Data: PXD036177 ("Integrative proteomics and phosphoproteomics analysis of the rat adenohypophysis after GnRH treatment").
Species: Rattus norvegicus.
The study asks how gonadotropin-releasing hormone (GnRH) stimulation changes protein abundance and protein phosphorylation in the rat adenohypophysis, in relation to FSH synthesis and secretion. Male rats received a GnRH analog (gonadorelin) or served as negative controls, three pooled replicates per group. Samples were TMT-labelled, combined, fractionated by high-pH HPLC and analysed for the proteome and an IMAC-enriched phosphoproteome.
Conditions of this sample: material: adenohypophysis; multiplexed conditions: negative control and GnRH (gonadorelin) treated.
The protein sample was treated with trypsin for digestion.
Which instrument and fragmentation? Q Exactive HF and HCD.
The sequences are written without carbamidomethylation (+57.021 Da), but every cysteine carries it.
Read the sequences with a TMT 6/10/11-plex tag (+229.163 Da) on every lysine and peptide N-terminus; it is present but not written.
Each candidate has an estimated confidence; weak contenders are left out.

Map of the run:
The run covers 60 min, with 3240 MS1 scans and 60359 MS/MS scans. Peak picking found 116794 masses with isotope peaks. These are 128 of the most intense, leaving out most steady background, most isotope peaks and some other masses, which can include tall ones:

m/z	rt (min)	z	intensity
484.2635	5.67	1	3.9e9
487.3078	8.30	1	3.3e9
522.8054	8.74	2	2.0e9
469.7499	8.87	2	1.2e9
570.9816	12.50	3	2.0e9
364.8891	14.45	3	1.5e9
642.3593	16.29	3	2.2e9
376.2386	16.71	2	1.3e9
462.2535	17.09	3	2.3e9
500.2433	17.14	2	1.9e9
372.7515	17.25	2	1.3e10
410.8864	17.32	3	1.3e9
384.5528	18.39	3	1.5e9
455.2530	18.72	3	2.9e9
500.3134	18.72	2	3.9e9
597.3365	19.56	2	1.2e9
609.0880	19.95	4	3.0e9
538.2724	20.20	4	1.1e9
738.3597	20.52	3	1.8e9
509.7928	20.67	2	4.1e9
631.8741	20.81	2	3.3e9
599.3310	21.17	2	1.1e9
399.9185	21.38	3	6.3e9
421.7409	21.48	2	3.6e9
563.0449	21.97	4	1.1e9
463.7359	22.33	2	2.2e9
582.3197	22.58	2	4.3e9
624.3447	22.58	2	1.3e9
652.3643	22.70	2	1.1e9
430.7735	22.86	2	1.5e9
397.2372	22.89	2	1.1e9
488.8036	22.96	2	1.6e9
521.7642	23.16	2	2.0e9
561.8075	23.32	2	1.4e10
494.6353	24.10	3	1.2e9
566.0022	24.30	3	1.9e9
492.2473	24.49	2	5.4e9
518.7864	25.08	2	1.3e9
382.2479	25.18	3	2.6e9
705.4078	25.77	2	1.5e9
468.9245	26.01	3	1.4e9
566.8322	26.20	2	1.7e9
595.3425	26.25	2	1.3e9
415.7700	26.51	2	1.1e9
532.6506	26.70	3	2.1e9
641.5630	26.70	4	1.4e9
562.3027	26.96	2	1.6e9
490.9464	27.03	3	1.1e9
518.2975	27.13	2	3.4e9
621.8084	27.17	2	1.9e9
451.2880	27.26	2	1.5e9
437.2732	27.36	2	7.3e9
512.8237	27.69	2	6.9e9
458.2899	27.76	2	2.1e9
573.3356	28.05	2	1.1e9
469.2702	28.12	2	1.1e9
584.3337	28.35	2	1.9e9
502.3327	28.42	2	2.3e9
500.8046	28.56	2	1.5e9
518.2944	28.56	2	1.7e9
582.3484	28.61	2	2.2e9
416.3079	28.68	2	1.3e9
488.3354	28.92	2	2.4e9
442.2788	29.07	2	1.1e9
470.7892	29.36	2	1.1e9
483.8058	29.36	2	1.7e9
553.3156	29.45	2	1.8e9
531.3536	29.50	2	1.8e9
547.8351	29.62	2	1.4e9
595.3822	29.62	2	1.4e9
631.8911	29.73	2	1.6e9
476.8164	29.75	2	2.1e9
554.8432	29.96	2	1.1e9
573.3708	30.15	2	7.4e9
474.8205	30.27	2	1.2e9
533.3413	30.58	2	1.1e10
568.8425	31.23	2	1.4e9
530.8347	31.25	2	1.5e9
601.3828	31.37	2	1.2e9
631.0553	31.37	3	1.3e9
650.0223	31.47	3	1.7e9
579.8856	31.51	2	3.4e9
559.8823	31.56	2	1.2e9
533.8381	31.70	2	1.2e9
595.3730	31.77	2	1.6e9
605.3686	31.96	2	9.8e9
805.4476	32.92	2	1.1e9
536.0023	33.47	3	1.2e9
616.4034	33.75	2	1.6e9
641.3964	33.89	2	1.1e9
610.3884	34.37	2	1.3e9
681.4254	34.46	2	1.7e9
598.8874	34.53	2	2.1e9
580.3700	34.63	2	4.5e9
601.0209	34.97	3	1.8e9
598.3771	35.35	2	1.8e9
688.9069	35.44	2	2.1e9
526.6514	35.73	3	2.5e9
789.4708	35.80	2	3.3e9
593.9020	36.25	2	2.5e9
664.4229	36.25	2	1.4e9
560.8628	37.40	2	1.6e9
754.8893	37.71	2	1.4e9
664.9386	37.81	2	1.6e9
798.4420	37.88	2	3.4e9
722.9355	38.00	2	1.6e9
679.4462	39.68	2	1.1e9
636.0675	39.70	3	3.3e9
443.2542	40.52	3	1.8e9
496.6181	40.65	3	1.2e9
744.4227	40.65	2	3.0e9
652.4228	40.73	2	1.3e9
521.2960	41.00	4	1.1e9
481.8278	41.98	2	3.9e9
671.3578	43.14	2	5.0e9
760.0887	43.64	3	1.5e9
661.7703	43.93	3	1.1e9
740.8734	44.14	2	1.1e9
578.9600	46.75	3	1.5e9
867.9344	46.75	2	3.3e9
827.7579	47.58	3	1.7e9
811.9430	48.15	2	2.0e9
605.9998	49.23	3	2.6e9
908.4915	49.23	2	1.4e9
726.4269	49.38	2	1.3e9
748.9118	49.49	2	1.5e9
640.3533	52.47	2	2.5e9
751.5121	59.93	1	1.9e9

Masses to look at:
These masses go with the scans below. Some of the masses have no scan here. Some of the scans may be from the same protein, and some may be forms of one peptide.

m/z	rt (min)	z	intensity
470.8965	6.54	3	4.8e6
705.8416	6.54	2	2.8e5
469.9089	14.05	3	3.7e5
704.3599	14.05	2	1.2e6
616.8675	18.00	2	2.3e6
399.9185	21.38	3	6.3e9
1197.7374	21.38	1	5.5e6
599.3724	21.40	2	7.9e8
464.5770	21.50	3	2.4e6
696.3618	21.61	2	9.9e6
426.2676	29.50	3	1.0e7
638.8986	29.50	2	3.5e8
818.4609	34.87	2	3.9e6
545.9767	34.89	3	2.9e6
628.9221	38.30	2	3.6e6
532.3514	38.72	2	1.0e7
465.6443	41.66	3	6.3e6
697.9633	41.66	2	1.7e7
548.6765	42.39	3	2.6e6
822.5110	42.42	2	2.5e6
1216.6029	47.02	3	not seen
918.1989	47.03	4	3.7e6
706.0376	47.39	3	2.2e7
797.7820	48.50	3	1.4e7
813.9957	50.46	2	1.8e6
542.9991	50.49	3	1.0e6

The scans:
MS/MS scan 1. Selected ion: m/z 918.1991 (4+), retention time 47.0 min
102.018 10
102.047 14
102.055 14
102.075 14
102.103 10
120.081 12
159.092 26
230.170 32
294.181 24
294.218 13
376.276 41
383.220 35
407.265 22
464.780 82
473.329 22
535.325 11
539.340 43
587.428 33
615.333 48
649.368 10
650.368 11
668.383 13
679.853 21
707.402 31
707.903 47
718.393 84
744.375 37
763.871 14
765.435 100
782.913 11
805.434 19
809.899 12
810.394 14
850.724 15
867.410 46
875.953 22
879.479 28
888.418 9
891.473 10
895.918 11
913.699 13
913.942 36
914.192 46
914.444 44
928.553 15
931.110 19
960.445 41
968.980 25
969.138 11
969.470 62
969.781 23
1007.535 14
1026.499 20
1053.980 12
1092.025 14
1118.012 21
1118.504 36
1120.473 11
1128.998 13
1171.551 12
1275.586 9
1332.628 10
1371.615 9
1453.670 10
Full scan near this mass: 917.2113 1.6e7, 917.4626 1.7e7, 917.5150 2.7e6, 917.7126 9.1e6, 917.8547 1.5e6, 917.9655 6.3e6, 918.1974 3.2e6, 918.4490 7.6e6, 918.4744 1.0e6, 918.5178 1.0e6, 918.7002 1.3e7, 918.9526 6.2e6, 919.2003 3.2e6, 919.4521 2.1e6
What it could be:
- KPEDWDEEMDGEWEPPVIQNPEYK + a sodium ion in place of a proton (+21.982 Da) (site open) | probable, 90%
Annotated peaks: 765.435 = y4; 464.780 = b4^2; 615.333 = b6^2; 707.903 = y10^2 13C; 914.192 = precursor-NH3^4 13C; 867.410 = b10^2; 914.444 = precursor-NH3^4 13C2; 539.340 = y2; 960.445 = b12^2; 376.276 = y1; 744.375 = b8^2; 913.942 = precursor-NH3^4; 383.220 = y4^2; 587.428 = b1; 230.170 = intact tag; 707.402 = y10^2; 879.479 = y5; 159.092 = imm. W; 968.980 = y14^2; 294.181 = int(PPV); 875.953 = y12^2; 407.265 = b3^2; 679.853 = b7^2; 1026.499 = y15^2; 928.553 = b4; 1092.025 = y16^2; 1007.535 = y6; 810.394 = b9^2 13C; 102.055 = imm. E; 294.218 = b1^2; 668.383 = y3; 1128.998 = b14^2; 913.699 = precursor-H2O^4; 809.899 = b9^2; 1120.473 = b14-NH3^2; 535.325 = int(PPVIQ); 782.913 = y11^2; 650.368 = y3-H2O; 895.918 = b11^2; 649.368 = int(PPVIQN); 1371.615 = y20^2; 1275.586 = b17^2

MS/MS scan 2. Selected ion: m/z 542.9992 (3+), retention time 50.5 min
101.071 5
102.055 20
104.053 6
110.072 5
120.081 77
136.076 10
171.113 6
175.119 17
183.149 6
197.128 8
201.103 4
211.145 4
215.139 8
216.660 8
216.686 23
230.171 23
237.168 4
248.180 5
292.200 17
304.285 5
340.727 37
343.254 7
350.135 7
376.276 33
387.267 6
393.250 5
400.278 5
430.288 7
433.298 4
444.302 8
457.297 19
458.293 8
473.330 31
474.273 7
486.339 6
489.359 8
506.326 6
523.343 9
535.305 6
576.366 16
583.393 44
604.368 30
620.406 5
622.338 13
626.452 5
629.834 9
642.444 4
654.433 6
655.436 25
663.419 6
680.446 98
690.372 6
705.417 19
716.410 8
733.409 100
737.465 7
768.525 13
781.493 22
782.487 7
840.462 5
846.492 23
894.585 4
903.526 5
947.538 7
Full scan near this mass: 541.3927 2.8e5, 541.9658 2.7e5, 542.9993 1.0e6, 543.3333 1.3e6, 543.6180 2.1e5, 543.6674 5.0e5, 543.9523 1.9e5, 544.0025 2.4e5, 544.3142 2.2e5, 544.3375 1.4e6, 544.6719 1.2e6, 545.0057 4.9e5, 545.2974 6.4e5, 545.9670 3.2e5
What it could be:
- LGGFEITPPVVLR | confident, 99%
Annotated peaks: 733.409 = b5; 680.446 = y6; 120.081 = imm. F; 583.393 = y5; 340.727 = y6^2; 604.368 = b4; 846.492 = b6; 230.171 = intact tag; 781.493 = y7; 102.055 = imm. E; 457.297 = b3; 705.417 = a5; 175.119 = y1; 292.200 = y5^2; 197.128 = int(PV); 215.139 = int(IT); 947.538 = b7; 343.254 = b1; 486.339 = y4; 663.419 = y6-NH3; 387.267 = y3; 400.278 = b2; 393.250 = int(PPVV); 894.585 = y8

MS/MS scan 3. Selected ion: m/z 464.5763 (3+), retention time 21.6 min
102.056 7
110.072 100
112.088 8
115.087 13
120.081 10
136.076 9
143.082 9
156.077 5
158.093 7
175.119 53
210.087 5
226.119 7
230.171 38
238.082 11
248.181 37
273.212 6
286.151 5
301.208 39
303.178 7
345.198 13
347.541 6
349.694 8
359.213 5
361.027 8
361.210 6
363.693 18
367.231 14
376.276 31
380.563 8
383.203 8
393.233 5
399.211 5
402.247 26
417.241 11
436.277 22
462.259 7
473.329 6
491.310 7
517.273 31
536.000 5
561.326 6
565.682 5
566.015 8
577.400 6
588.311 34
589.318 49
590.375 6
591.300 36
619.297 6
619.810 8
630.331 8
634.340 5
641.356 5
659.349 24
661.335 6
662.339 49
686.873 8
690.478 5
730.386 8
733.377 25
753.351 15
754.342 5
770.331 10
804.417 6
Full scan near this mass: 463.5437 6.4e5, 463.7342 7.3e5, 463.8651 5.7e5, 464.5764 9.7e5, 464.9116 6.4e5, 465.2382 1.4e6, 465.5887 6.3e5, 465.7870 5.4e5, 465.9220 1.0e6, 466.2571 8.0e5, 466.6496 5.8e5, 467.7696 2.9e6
What it could be:
- MTEAAAADVQR | confident, 99%
Annotated peaks: 175.119 = y1; 662.339 = b4; 230.171 = intact tag; 591.300 = b3; 588.311 = y5; 517.273 = y4; 402.247 = y3; 733.377 = b5; 659.349 = y6; 112.088 = imm. R-NH3; 730.386 = y7; 102.056 = imm. E; 158.093 = y1-NH3; 303.178 = y2; 462.259 = b2; 361.210 = b1; 804.417 = b6; 286.151 = y2-NH3; 634.340 = a4

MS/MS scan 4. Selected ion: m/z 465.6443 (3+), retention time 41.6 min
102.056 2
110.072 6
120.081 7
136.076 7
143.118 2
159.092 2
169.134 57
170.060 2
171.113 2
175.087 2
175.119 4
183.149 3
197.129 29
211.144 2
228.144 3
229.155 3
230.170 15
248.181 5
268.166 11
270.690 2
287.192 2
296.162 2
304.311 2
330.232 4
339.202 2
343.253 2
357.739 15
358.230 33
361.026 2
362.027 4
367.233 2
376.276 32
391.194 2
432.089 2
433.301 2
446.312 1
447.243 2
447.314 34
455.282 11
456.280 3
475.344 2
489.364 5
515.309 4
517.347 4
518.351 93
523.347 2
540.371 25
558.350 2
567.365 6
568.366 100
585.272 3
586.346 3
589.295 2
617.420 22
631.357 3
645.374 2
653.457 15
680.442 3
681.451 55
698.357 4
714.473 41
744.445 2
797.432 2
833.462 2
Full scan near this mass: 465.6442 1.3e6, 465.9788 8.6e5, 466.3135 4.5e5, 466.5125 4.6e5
What it could be:
- GAPIIPVAAK | confident, 99%
Annotated peaks: 568.366 = b4; 518.351 = y3; 169.134 = int(PV-CO); 681.451 = b5; 714.473 = y5; 447.314 = y2; 358.230 = b2; 376.276 = y1; 197.129 = int(PV); 540.371 = a4; 617.420 = y4; 653.457 = a5; 357.739 = y5^2; 230.170 = intact tag; 268.166 = int(PVA); 455.282 = b3; 330.232 = a2; 183.149 = int(PI-CO); 211.144 = int(PI); 143.118 = int(VA-CO); 171.113 = int(VA); 287.192 = b1; 339.202 = int(PVAA)

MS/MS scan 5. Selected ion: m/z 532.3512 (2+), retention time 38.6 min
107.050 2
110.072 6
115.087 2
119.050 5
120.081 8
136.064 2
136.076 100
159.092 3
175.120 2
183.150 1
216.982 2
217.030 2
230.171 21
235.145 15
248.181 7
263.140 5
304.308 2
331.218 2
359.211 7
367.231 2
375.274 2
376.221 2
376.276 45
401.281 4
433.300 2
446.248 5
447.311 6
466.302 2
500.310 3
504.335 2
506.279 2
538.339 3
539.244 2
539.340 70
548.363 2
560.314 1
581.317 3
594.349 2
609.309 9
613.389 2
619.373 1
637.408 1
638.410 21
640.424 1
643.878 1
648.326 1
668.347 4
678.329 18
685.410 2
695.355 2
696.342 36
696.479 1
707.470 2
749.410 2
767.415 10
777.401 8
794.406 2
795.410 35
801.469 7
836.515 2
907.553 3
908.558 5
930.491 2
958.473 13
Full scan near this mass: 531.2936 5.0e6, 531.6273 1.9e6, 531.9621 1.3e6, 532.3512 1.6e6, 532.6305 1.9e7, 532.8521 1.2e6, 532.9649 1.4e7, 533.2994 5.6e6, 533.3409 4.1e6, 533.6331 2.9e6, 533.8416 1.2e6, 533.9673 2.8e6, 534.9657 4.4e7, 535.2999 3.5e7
What it could be: unknown
Some peaks fit a peptide that may have been co-isolated: ESYSVYVYK [z=3] - 376.276 = y1; 446.248 = b2; 539.340 = y2; 609.309 = b3; 638.410 = y3; 696.342 = b4; 795.410 = b5; 801.469 = y4; 958.473 = b6

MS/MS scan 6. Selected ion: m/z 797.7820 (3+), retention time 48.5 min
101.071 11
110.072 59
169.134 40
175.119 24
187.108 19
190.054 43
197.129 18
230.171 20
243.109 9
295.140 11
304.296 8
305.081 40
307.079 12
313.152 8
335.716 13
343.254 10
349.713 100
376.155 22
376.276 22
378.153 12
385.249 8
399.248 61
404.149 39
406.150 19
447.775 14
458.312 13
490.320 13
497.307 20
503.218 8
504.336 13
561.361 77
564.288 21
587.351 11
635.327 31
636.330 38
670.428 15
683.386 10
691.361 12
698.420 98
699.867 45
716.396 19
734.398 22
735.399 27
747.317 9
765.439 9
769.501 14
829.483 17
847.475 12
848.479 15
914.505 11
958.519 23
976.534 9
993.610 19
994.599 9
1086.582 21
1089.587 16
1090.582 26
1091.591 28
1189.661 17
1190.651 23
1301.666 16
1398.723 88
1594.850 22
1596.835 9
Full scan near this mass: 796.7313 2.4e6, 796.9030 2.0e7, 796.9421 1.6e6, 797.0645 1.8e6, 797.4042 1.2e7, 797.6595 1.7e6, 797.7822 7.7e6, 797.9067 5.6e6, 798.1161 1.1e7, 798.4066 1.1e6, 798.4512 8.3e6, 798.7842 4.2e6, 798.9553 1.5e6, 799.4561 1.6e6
What it could be:
- FIAHVPVPSQQEIEEALVR | confident, 98%
Annotated peaks: 349.713 = b4^2; 698.420 = b4; 1398.723 = y12; 561.361 = b3; 399.248 = b5^2; 110.072 = imm. H; 699.867 = y12^2; 169.134 = int(VP-CO); 175.119 = y1; 958.519 = y8; 1594.850 = y14; 1086.582 = y9; 497.307 = b7^2; 230.171 = intact tag; 993.610 = b7; 716.396 = y6; 197.129 = int(VP); 829.483 = y7; 1301.666 = y11; 670.428 = a4; 447.775 = b6^2; 458.312 = y4; 490.320 = b2; 101.071 = imm. Q; 587.351 = y5; 295.140 = int(PSQ-H2O); 313.152 = int(PSQ)

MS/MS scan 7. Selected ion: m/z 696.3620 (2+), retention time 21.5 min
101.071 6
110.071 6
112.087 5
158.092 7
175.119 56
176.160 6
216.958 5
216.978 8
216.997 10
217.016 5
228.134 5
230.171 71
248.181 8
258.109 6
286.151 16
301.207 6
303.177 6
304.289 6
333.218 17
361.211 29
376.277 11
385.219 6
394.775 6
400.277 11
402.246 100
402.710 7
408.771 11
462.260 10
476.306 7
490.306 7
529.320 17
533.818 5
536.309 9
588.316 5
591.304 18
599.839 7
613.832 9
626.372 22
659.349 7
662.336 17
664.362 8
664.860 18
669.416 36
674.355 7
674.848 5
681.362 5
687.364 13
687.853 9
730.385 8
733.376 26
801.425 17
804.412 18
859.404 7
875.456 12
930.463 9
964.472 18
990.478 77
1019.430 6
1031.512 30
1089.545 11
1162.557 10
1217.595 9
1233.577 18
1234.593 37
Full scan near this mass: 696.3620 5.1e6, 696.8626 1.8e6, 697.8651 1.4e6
Same neutral mass as scan 3, at another charge and at about the same time. The peaks in common include scan 3's b5, b6, y1, y2, y3, y5, y6 and y7.
What it could be:
- MTEAAAADVQR | confident, 99%
Annotated peaks: 402.246 = y3; 990.478 = b8; 230.171 = intact tag; 175.119 = y1; 1031.512 = y10; 361.211 = b1; 733.376 = b5; 591.304 = b3; 804.412 = b6; 801.425 = y8; 333.218 = a1; 662.336 = b4; 286.151 = y2-NH3; 687.364 = precursor-H2O^2; 875.456 = b7; 1089.545 = b9; 462.260 = b2; 687.853 = precursor-NH3^2; 930.463 = y9; 1217.595 = b10; 730.385 = y7; 659.349 = y6; 158.092 = y1-NH3; 385.219 = y3-NH3; 303.177 = y2; 258.109 = int(AAD); 101.071 = imm. Q; 112.087 = imm. R-NH3; 588.316 = y5; 228.134 = int(VQ)

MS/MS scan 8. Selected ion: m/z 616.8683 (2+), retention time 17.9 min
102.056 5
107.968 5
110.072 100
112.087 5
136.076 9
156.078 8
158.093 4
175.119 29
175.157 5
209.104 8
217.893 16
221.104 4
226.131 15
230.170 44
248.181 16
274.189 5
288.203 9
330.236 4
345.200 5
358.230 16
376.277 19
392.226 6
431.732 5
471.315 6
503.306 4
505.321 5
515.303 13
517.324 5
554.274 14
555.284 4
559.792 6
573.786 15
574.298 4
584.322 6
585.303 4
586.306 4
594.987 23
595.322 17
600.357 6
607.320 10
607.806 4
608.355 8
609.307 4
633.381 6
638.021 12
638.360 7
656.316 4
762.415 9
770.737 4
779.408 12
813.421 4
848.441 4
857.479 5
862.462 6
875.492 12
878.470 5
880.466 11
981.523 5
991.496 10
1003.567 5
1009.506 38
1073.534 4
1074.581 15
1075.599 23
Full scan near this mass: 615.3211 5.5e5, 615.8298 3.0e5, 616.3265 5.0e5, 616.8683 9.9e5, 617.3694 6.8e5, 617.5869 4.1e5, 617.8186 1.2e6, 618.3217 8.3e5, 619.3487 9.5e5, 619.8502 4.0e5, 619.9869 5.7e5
What it could be:
- QLEGAEK | probable, 90%
Annotated peaks: 230.170 = intact tag; 376.277 = y1; 358.230 = b1; 875.492 = y6; 762.415 = y5; 608.355 = precursor-NH3^2; 600.357 = b3; 471.315 = b2; 633.381 = y4; 505.321 = y2; 102.056 = imm. E; 330.236 = a1

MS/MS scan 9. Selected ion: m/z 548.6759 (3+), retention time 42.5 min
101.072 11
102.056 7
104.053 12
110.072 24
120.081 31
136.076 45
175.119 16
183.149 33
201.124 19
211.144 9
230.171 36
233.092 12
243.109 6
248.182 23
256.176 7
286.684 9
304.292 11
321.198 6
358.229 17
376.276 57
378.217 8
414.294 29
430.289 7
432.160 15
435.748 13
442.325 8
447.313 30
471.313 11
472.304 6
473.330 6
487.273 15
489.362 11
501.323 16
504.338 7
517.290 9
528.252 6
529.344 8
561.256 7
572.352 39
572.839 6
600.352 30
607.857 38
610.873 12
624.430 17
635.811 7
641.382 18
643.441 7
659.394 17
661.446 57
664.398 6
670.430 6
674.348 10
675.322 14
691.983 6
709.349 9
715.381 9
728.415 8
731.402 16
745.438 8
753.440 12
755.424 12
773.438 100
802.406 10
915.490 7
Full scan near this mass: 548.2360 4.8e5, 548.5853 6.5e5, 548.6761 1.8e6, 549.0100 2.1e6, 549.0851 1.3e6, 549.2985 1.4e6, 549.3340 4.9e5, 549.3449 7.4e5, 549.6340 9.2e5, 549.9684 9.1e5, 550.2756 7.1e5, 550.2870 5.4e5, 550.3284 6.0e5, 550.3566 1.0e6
What it could be:
- SLAASNPILTAK | confident, 99%
Annotated peaks: 773.438 = b6; 661.446 = y4; 376.276 = y1; 572.352 = b4; 230.171 = intact tag; 447.313 = y2; 641.382 = b5-H2O; 659.394 = b5; 501.323 = b3; 755.424 = b6-H2O; 745.438 = a6; 430.289 = b2; 643.441 = y4-H2O; 473.330 = a3
Probable second peptide in the scan: EQIMLQIEQER [z=3] - 175.119 = y1; 487.273 = b2; 600.352 = b3; 674.348 = y5; 731.402 = b4; 802.406 = y6; 915.490 = y7

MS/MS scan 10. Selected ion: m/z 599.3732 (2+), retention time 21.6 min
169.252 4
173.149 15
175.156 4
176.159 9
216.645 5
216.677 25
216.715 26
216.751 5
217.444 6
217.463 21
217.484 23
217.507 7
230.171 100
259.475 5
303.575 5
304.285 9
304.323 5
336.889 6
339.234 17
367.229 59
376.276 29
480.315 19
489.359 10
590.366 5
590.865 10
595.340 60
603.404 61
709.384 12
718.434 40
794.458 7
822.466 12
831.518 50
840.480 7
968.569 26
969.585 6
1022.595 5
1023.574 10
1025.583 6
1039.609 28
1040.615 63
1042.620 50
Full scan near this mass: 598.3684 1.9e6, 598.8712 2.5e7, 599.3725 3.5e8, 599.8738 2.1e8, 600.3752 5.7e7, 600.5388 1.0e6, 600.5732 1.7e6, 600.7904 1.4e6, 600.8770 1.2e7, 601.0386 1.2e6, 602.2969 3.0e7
What it could be:
- HLN(deam)GGIK | confident, 98%
Annotated peaks: 230.171 = intact tag; 603.404 = y4; 595.340 = b3; 367.229 = b1; 831.518 = y6; 718.434 = y5; 376.276 = y1; 480.315 = b2; 339.234 = a1; 822.466 = b6; 709.384 = b5; 489.359 = y2; 590.865 = precursor-NH3^2; 590.366 = precursor-H2O^2

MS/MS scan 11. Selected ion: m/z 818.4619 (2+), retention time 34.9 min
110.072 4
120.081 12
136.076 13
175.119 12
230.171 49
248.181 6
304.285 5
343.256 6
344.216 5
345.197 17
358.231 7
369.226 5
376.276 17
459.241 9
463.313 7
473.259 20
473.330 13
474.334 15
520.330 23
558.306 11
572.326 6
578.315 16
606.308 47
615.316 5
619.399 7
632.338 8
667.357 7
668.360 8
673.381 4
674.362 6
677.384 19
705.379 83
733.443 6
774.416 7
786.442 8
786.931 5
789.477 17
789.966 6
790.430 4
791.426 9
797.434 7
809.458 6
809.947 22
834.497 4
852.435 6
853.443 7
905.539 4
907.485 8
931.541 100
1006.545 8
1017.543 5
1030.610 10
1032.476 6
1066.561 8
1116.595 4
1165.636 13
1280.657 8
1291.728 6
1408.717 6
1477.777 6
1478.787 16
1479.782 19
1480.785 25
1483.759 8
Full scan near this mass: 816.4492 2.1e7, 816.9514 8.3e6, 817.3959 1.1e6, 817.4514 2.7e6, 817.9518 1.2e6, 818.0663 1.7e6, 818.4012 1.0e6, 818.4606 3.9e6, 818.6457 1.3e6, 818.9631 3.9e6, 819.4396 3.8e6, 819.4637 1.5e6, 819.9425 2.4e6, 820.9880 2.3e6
What it could be:
- DNFVPTNVGSK | confident, 99%
Annotated peaks: 931.541 = y7; 705.379 = b4; 230.171 = intact tag; 606.308 = b3; 520.330 = y3; 809.947 = precursor-NH3^2; 677.384 = a4; 376.276 = y1; 345.197 = b1; 578.315 = a3; 120.081 = imm. F; 1030.610 = y8; 459.241 = b2; 463.313 = y2; 619.399 = y4; 809.458 = precursor-H2O^2; 733.443 = y5; 1291.728 = y10; 834.497 = y6; 1116.595 = b8

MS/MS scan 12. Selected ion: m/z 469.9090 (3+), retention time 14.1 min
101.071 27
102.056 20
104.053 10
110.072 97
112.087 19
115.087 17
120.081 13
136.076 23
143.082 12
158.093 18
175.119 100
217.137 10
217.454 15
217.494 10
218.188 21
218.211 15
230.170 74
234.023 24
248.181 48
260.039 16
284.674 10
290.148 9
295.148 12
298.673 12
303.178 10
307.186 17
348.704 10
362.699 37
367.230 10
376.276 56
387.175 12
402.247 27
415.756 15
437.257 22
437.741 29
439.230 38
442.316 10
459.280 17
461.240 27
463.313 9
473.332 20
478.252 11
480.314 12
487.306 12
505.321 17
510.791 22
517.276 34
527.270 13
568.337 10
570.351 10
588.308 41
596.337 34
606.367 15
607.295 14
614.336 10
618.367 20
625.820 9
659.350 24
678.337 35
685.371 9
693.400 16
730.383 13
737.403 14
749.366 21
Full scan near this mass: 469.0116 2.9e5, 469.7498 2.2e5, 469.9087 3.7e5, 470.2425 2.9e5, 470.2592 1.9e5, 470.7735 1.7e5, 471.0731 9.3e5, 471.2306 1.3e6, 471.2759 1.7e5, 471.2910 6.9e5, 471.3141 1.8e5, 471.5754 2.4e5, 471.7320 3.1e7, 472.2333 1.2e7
Compared with scan 7, the neutral mass is about 16.00 Da heavier. Recurring here: scan 7's y1, y2, y3, y5, y6 and y7. Moved by the same mass: that scan's b2 to 478.252, b3 to 607.295, b4 to 678.337, b5 to 749.366.
What it could be:
- M(ox)TEAAAADVQR | confident, 99%
Annotated peaks: 175.119 = y1; 230.170 = intact tag; 588.308 = y5; 678.337 = b4; 517.276 = y4; 402.247 = y3; 101.071 = imm. Q; 659.350 = y6; 749.366 = b5; 102.056 = imm. E; 112.087 = imm. R-NH3; 158.093 = y1-NH3; 607.295 = b3; 730.383 = y7; 478.252 = b2; 104.053 = imm. M; 303.178 = y2; 614.336 = b4-CH4SO; 685.371 = b5-CH4SO

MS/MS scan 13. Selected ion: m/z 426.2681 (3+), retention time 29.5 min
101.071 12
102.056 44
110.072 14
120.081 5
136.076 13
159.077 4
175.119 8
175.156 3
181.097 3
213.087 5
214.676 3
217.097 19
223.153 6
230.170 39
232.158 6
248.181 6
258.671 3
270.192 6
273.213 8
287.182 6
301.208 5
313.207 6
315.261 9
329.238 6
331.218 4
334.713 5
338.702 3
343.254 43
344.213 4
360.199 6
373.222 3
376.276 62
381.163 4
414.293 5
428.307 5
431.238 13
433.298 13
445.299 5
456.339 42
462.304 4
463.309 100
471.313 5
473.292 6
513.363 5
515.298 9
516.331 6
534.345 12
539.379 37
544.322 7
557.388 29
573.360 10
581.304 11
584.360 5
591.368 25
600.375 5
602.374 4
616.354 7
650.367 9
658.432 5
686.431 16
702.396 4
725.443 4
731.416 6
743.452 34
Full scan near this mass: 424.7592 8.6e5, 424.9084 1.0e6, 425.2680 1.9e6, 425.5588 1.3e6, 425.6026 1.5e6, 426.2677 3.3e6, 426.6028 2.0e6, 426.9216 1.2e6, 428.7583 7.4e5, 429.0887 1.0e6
What it could be:
- LITEGASK | confident, 99%
Annotated peaks: 463.309 = y2; 376.276 = y1; 102.056 = imm. E; 343.254 = b1; 456.339 = b2; 230.170 = intact tag; 539.379 = b3-H2O; 743.452 = b5; 557.388 = b3; 591.368 = y4; 686.431 = b4; 534.345 = y3; 573.360 = y4-H2O; 315.261 = a1; 232.158 = y2^2; 287.182 = y4-H2O^2; 516.331 = y3-H2O; 223.153 = y2-H2O^2; 658.432 = a4; 445.299 = y2-H2O; 702.396 = y5-H2O; 159.077 = int(AS); 725.443 = b5-H2O; 258.671 = y3-H2O^2
Probable second peptide in the scan: ALTSELANAR [z=3] - 175.119 = y1; 360.199 = y3; 414.293 = b2; 431.238 = y4; 544.322 = y5; 602.374 = b4; 731.416 = b5

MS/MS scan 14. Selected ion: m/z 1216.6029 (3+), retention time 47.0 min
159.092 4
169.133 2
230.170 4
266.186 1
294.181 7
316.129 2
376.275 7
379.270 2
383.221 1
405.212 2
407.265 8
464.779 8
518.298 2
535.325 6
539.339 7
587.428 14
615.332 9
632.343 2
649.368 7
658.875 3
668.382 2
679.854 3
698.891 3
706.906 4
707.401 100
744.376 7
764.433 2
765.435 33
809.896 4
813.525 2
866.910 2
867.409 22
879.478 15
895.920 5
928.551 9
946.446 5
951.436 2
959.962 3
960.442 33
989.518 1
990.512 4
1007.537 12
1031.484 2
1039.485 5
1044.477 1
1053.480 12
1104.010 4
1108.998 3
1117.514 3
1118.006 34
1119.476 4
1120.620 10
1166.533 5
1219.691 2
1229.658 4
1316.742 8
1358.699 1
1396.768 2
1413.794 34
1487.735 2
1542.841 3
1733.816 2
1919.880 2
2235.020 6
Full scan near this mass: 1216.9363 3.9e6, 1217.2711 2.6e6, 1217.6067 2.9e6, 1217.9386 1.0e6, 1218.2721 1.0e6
Compared with scan 1, the neutral mass is about 21.98 Da lighter. Recurring here: that scan's y1, y2, y3, y4, y4^2, y5, y6 and y10^2. Moved by the same mass, divided by the ion's charge: that scan's b14^2 to 1118.006.
What it could be:
- KPEDWDEEMDGEWEPPVIQNPEYK | confident, 99%
Annotated peaks: 707.401 = y10^2; 1413.794 = y10; 1118.006 = b14^2; 765.435 = y4; 960.442 = b12^2; 867.409 = b10^2; 879.478 = y5; 587.428 = b1; 1053.480 = b13^2; 1007.537 = y6; 1120.620 = y7; 928.551 = b4; 615.332 = b6^2; 1316.742 = y9; 407.265 = b3^2; 464.779 = b4^2; 744.376 = b8^2; 294.181 = int(PPV); 376.275 = y1; 649.368 = int(PPVIQN); 539.339 = y2; 535.325 = int(PPVIQ); 895.920 = b11^2; 1166.533 = b15^2; 230.170 = intact tag; 159.092 = imm. W; 809.896 = b9^2; 990.512 = y6-NH3; 1229.658 = b6; 1108.998 = b14-H2O^2; 679.854 = b7^2; 1542.841 = y11; 658.875 = y9^2; 698.891 = y10-NH3^2; 1919.880 = b12; 1733.816 = b10; 951.436 = b12-H2O^2; 813.525 = b3; 1396.768 = y10-NH3; 316.129 = int(EW); 1487.735 = b8; 668.382 = y3; 1219.691 = y8; 383.221 = y4^2; 1358.699 = b7; 989.518 = y6-H2O; 1044.477 = b13-H2O^2

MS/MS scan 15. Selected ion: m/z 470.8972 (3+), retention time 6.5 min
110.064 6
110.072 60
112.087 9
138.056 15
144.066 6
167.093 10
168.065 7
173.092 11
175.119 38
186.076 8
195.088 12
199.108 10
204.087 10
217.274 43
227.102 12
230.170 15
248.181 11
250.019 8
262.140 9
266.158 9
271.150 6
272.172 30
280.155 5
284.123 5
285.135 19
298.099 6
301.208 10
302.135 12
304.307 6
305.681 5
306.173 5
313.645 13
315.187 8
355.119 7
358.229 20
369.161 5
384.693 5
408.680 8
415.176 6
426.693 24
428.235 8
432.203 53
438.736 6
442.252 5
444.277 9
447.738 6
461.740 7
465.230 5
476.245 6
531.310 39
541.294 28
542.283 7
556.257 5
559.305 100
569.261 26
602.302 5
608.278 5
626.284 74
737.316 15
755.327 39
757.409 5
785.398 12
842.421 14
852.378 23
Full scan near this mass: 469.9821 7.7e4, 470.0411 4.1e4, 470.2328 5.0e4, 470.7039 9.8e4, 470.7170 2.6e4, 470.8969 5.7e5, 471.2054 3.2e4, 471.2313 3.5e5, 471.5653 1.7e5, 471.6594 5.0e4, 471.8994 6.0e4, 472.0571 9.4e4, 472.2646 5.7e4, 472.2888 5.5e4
What it could be:
- AGNSPEGHCPR | confident, 99%
Annotated peaks: 559.305 = b4; 626.284 = y5; 110.072 = imm. H; 432.203 = y3; 755.327 = y6; 531.310 = a4; 175.119 = y1; 272.172 = y2; 541.294 = b4-H2O; 569.261 = y4; 426.693 = y7^2; 852.378 = y7; 358.229 = b2; 285.135 = y4^2; 737.316 = y6-H2O; 230.170 = intact tag; 842.421 = b7; 313.645 = y5^2; 785.398 = b6; 195.088 = int(GH); 227.102 = int(PE); 167.093 = int(GH-CO); 199.108 = int(PE-CO); 301.208 = b1; 112.087 = imm. R-NH3; 444.277 = a3; 355.119 = int(GHC); 542.283 = b4-NH3; 298.099 = int(HC); 415.176 = y3-NH3; 369.161 = y6-H2O^2; 284.123 = int(PEG); 757.409 = a6

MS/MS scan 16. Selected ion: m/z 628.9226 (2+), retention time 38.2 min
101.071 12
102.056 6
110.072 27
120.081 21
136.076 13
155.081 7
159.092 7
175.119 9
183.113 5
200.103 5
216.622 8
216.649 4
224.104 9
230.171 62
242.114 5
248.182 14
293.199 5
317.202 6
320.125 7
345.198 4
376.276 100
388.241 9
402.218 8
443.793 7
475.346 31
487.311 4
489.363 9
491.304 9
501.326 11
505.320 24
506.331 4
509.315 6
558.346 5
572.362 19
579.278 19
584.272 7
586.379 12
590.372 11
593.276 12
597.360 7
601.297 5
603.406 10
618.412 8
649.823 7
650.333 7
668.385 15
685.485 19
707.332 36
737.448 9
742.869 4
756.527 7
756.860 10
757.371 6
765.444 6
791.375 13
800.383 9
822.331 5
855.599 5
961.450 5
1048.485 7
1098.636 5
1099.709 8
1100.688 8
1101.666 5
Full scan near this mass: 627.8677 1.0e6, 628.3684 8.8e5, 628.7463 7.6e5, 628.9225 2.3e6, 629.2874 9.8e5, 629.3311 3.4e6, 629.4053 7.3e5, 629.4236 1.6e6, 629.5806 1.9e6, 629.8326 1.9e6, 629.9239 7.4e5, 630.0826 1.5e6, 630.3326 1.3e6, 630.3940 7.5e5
What it could be:
- SALAPVIK | confident, 99%
Annotated peaks: 376.276 = y1; 230.171 = intact tag; 572.362 = b4; 685.485 = y4; 501.326 = b3; 388.241 = b2; 489.363 = y2; 756.527 = y5; 317.202 = b1

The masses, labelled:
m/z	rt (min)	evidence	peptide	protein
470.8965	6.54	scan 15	AGNSPEGHCPR	Eefsec
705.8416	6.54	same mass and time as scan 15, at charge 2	AGNSPEGHCPR	Eefsec
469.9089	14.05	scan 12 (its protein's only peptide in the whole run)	M(ox)TEAAAADVQR	Cndp2 (rests on one peptide)
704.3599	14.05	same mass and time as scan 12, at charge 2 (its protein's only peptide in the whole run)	M(ox)TEAAAADVQR	Cndp2 (rests on one peptide)
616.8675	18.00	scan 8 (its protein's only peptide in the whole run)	QLEGAEK	Rsn (rests on one peptide)
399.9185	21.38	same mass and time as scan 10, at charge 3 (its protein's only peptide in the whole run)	HLN(deam)GGIK	Ttc39d (rests on one peptide)
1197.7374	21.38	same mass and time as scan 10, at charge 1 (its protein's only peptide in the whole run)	HLN(deam)GGIK	Ttc39d (rests on one peptide)
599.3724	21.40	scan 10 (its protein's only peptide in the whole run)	HLN(deam)GGIK	Ttc39d (rests on one peptide)
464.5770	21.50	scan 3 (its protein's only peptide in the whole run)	MTEAAAADVQR	Cndp2 (rests on one peptide)
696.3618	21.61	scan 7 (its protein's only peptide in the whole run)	MTEAAAADVQR	Cndp2 (rests on one peptide)
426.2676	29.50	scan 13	LITEGASK	Idh3a
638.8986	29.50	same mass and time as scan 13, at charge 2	LITEGASK	Idh3a
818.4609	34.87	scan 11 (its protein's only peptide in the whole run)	DNFVPTNVGSK	Calcb (rests on one peptide)
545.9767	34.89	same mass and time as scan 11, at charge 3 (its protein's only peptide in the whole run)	DNFVPTNVGSK	Calcb (rests on one peptide)
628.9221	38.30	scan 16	SALAPVIK	Ift81
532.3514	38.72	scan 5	no label	-
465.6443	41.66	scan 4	GAPIIPVAAK	Eefsec
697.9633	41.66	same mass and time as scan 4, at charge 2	GAPIIPVAAK	Eefsec
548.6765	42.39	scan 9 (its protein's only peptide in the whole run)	SLAASNPILTAK	Smg6 (rests on one peptide)
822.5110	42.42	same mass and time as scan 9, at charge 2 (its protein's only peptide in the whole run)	SLAASNPILTAK	Smg6 (rests on one peptide)
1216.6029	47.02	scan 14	KPEDWDEEMDGEWEPPVIQNPEYK	Calr
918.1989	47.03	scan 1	KPEDWDEEMDGEWEPPVIQNPEYK with a sodium ion in place of a proton (+21.982 Da); the site is not settled	Calr
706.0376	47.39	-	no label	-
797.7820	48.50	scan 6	FIAHVPVPSQQEIEEALVR	Isy1
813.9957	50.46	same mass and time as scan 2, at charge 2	LGGFEITPPVVLR	Npm1
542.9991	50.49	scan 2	LGGFEITPPVVLR	Npm1

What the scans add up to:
- Scans 4 and 15: 2 peptides of Selenocysteine-specific elongation factor (Eefsec, A0A8I6AN39). These scans cover residues 164-173 and 385-395 of its 586 residues.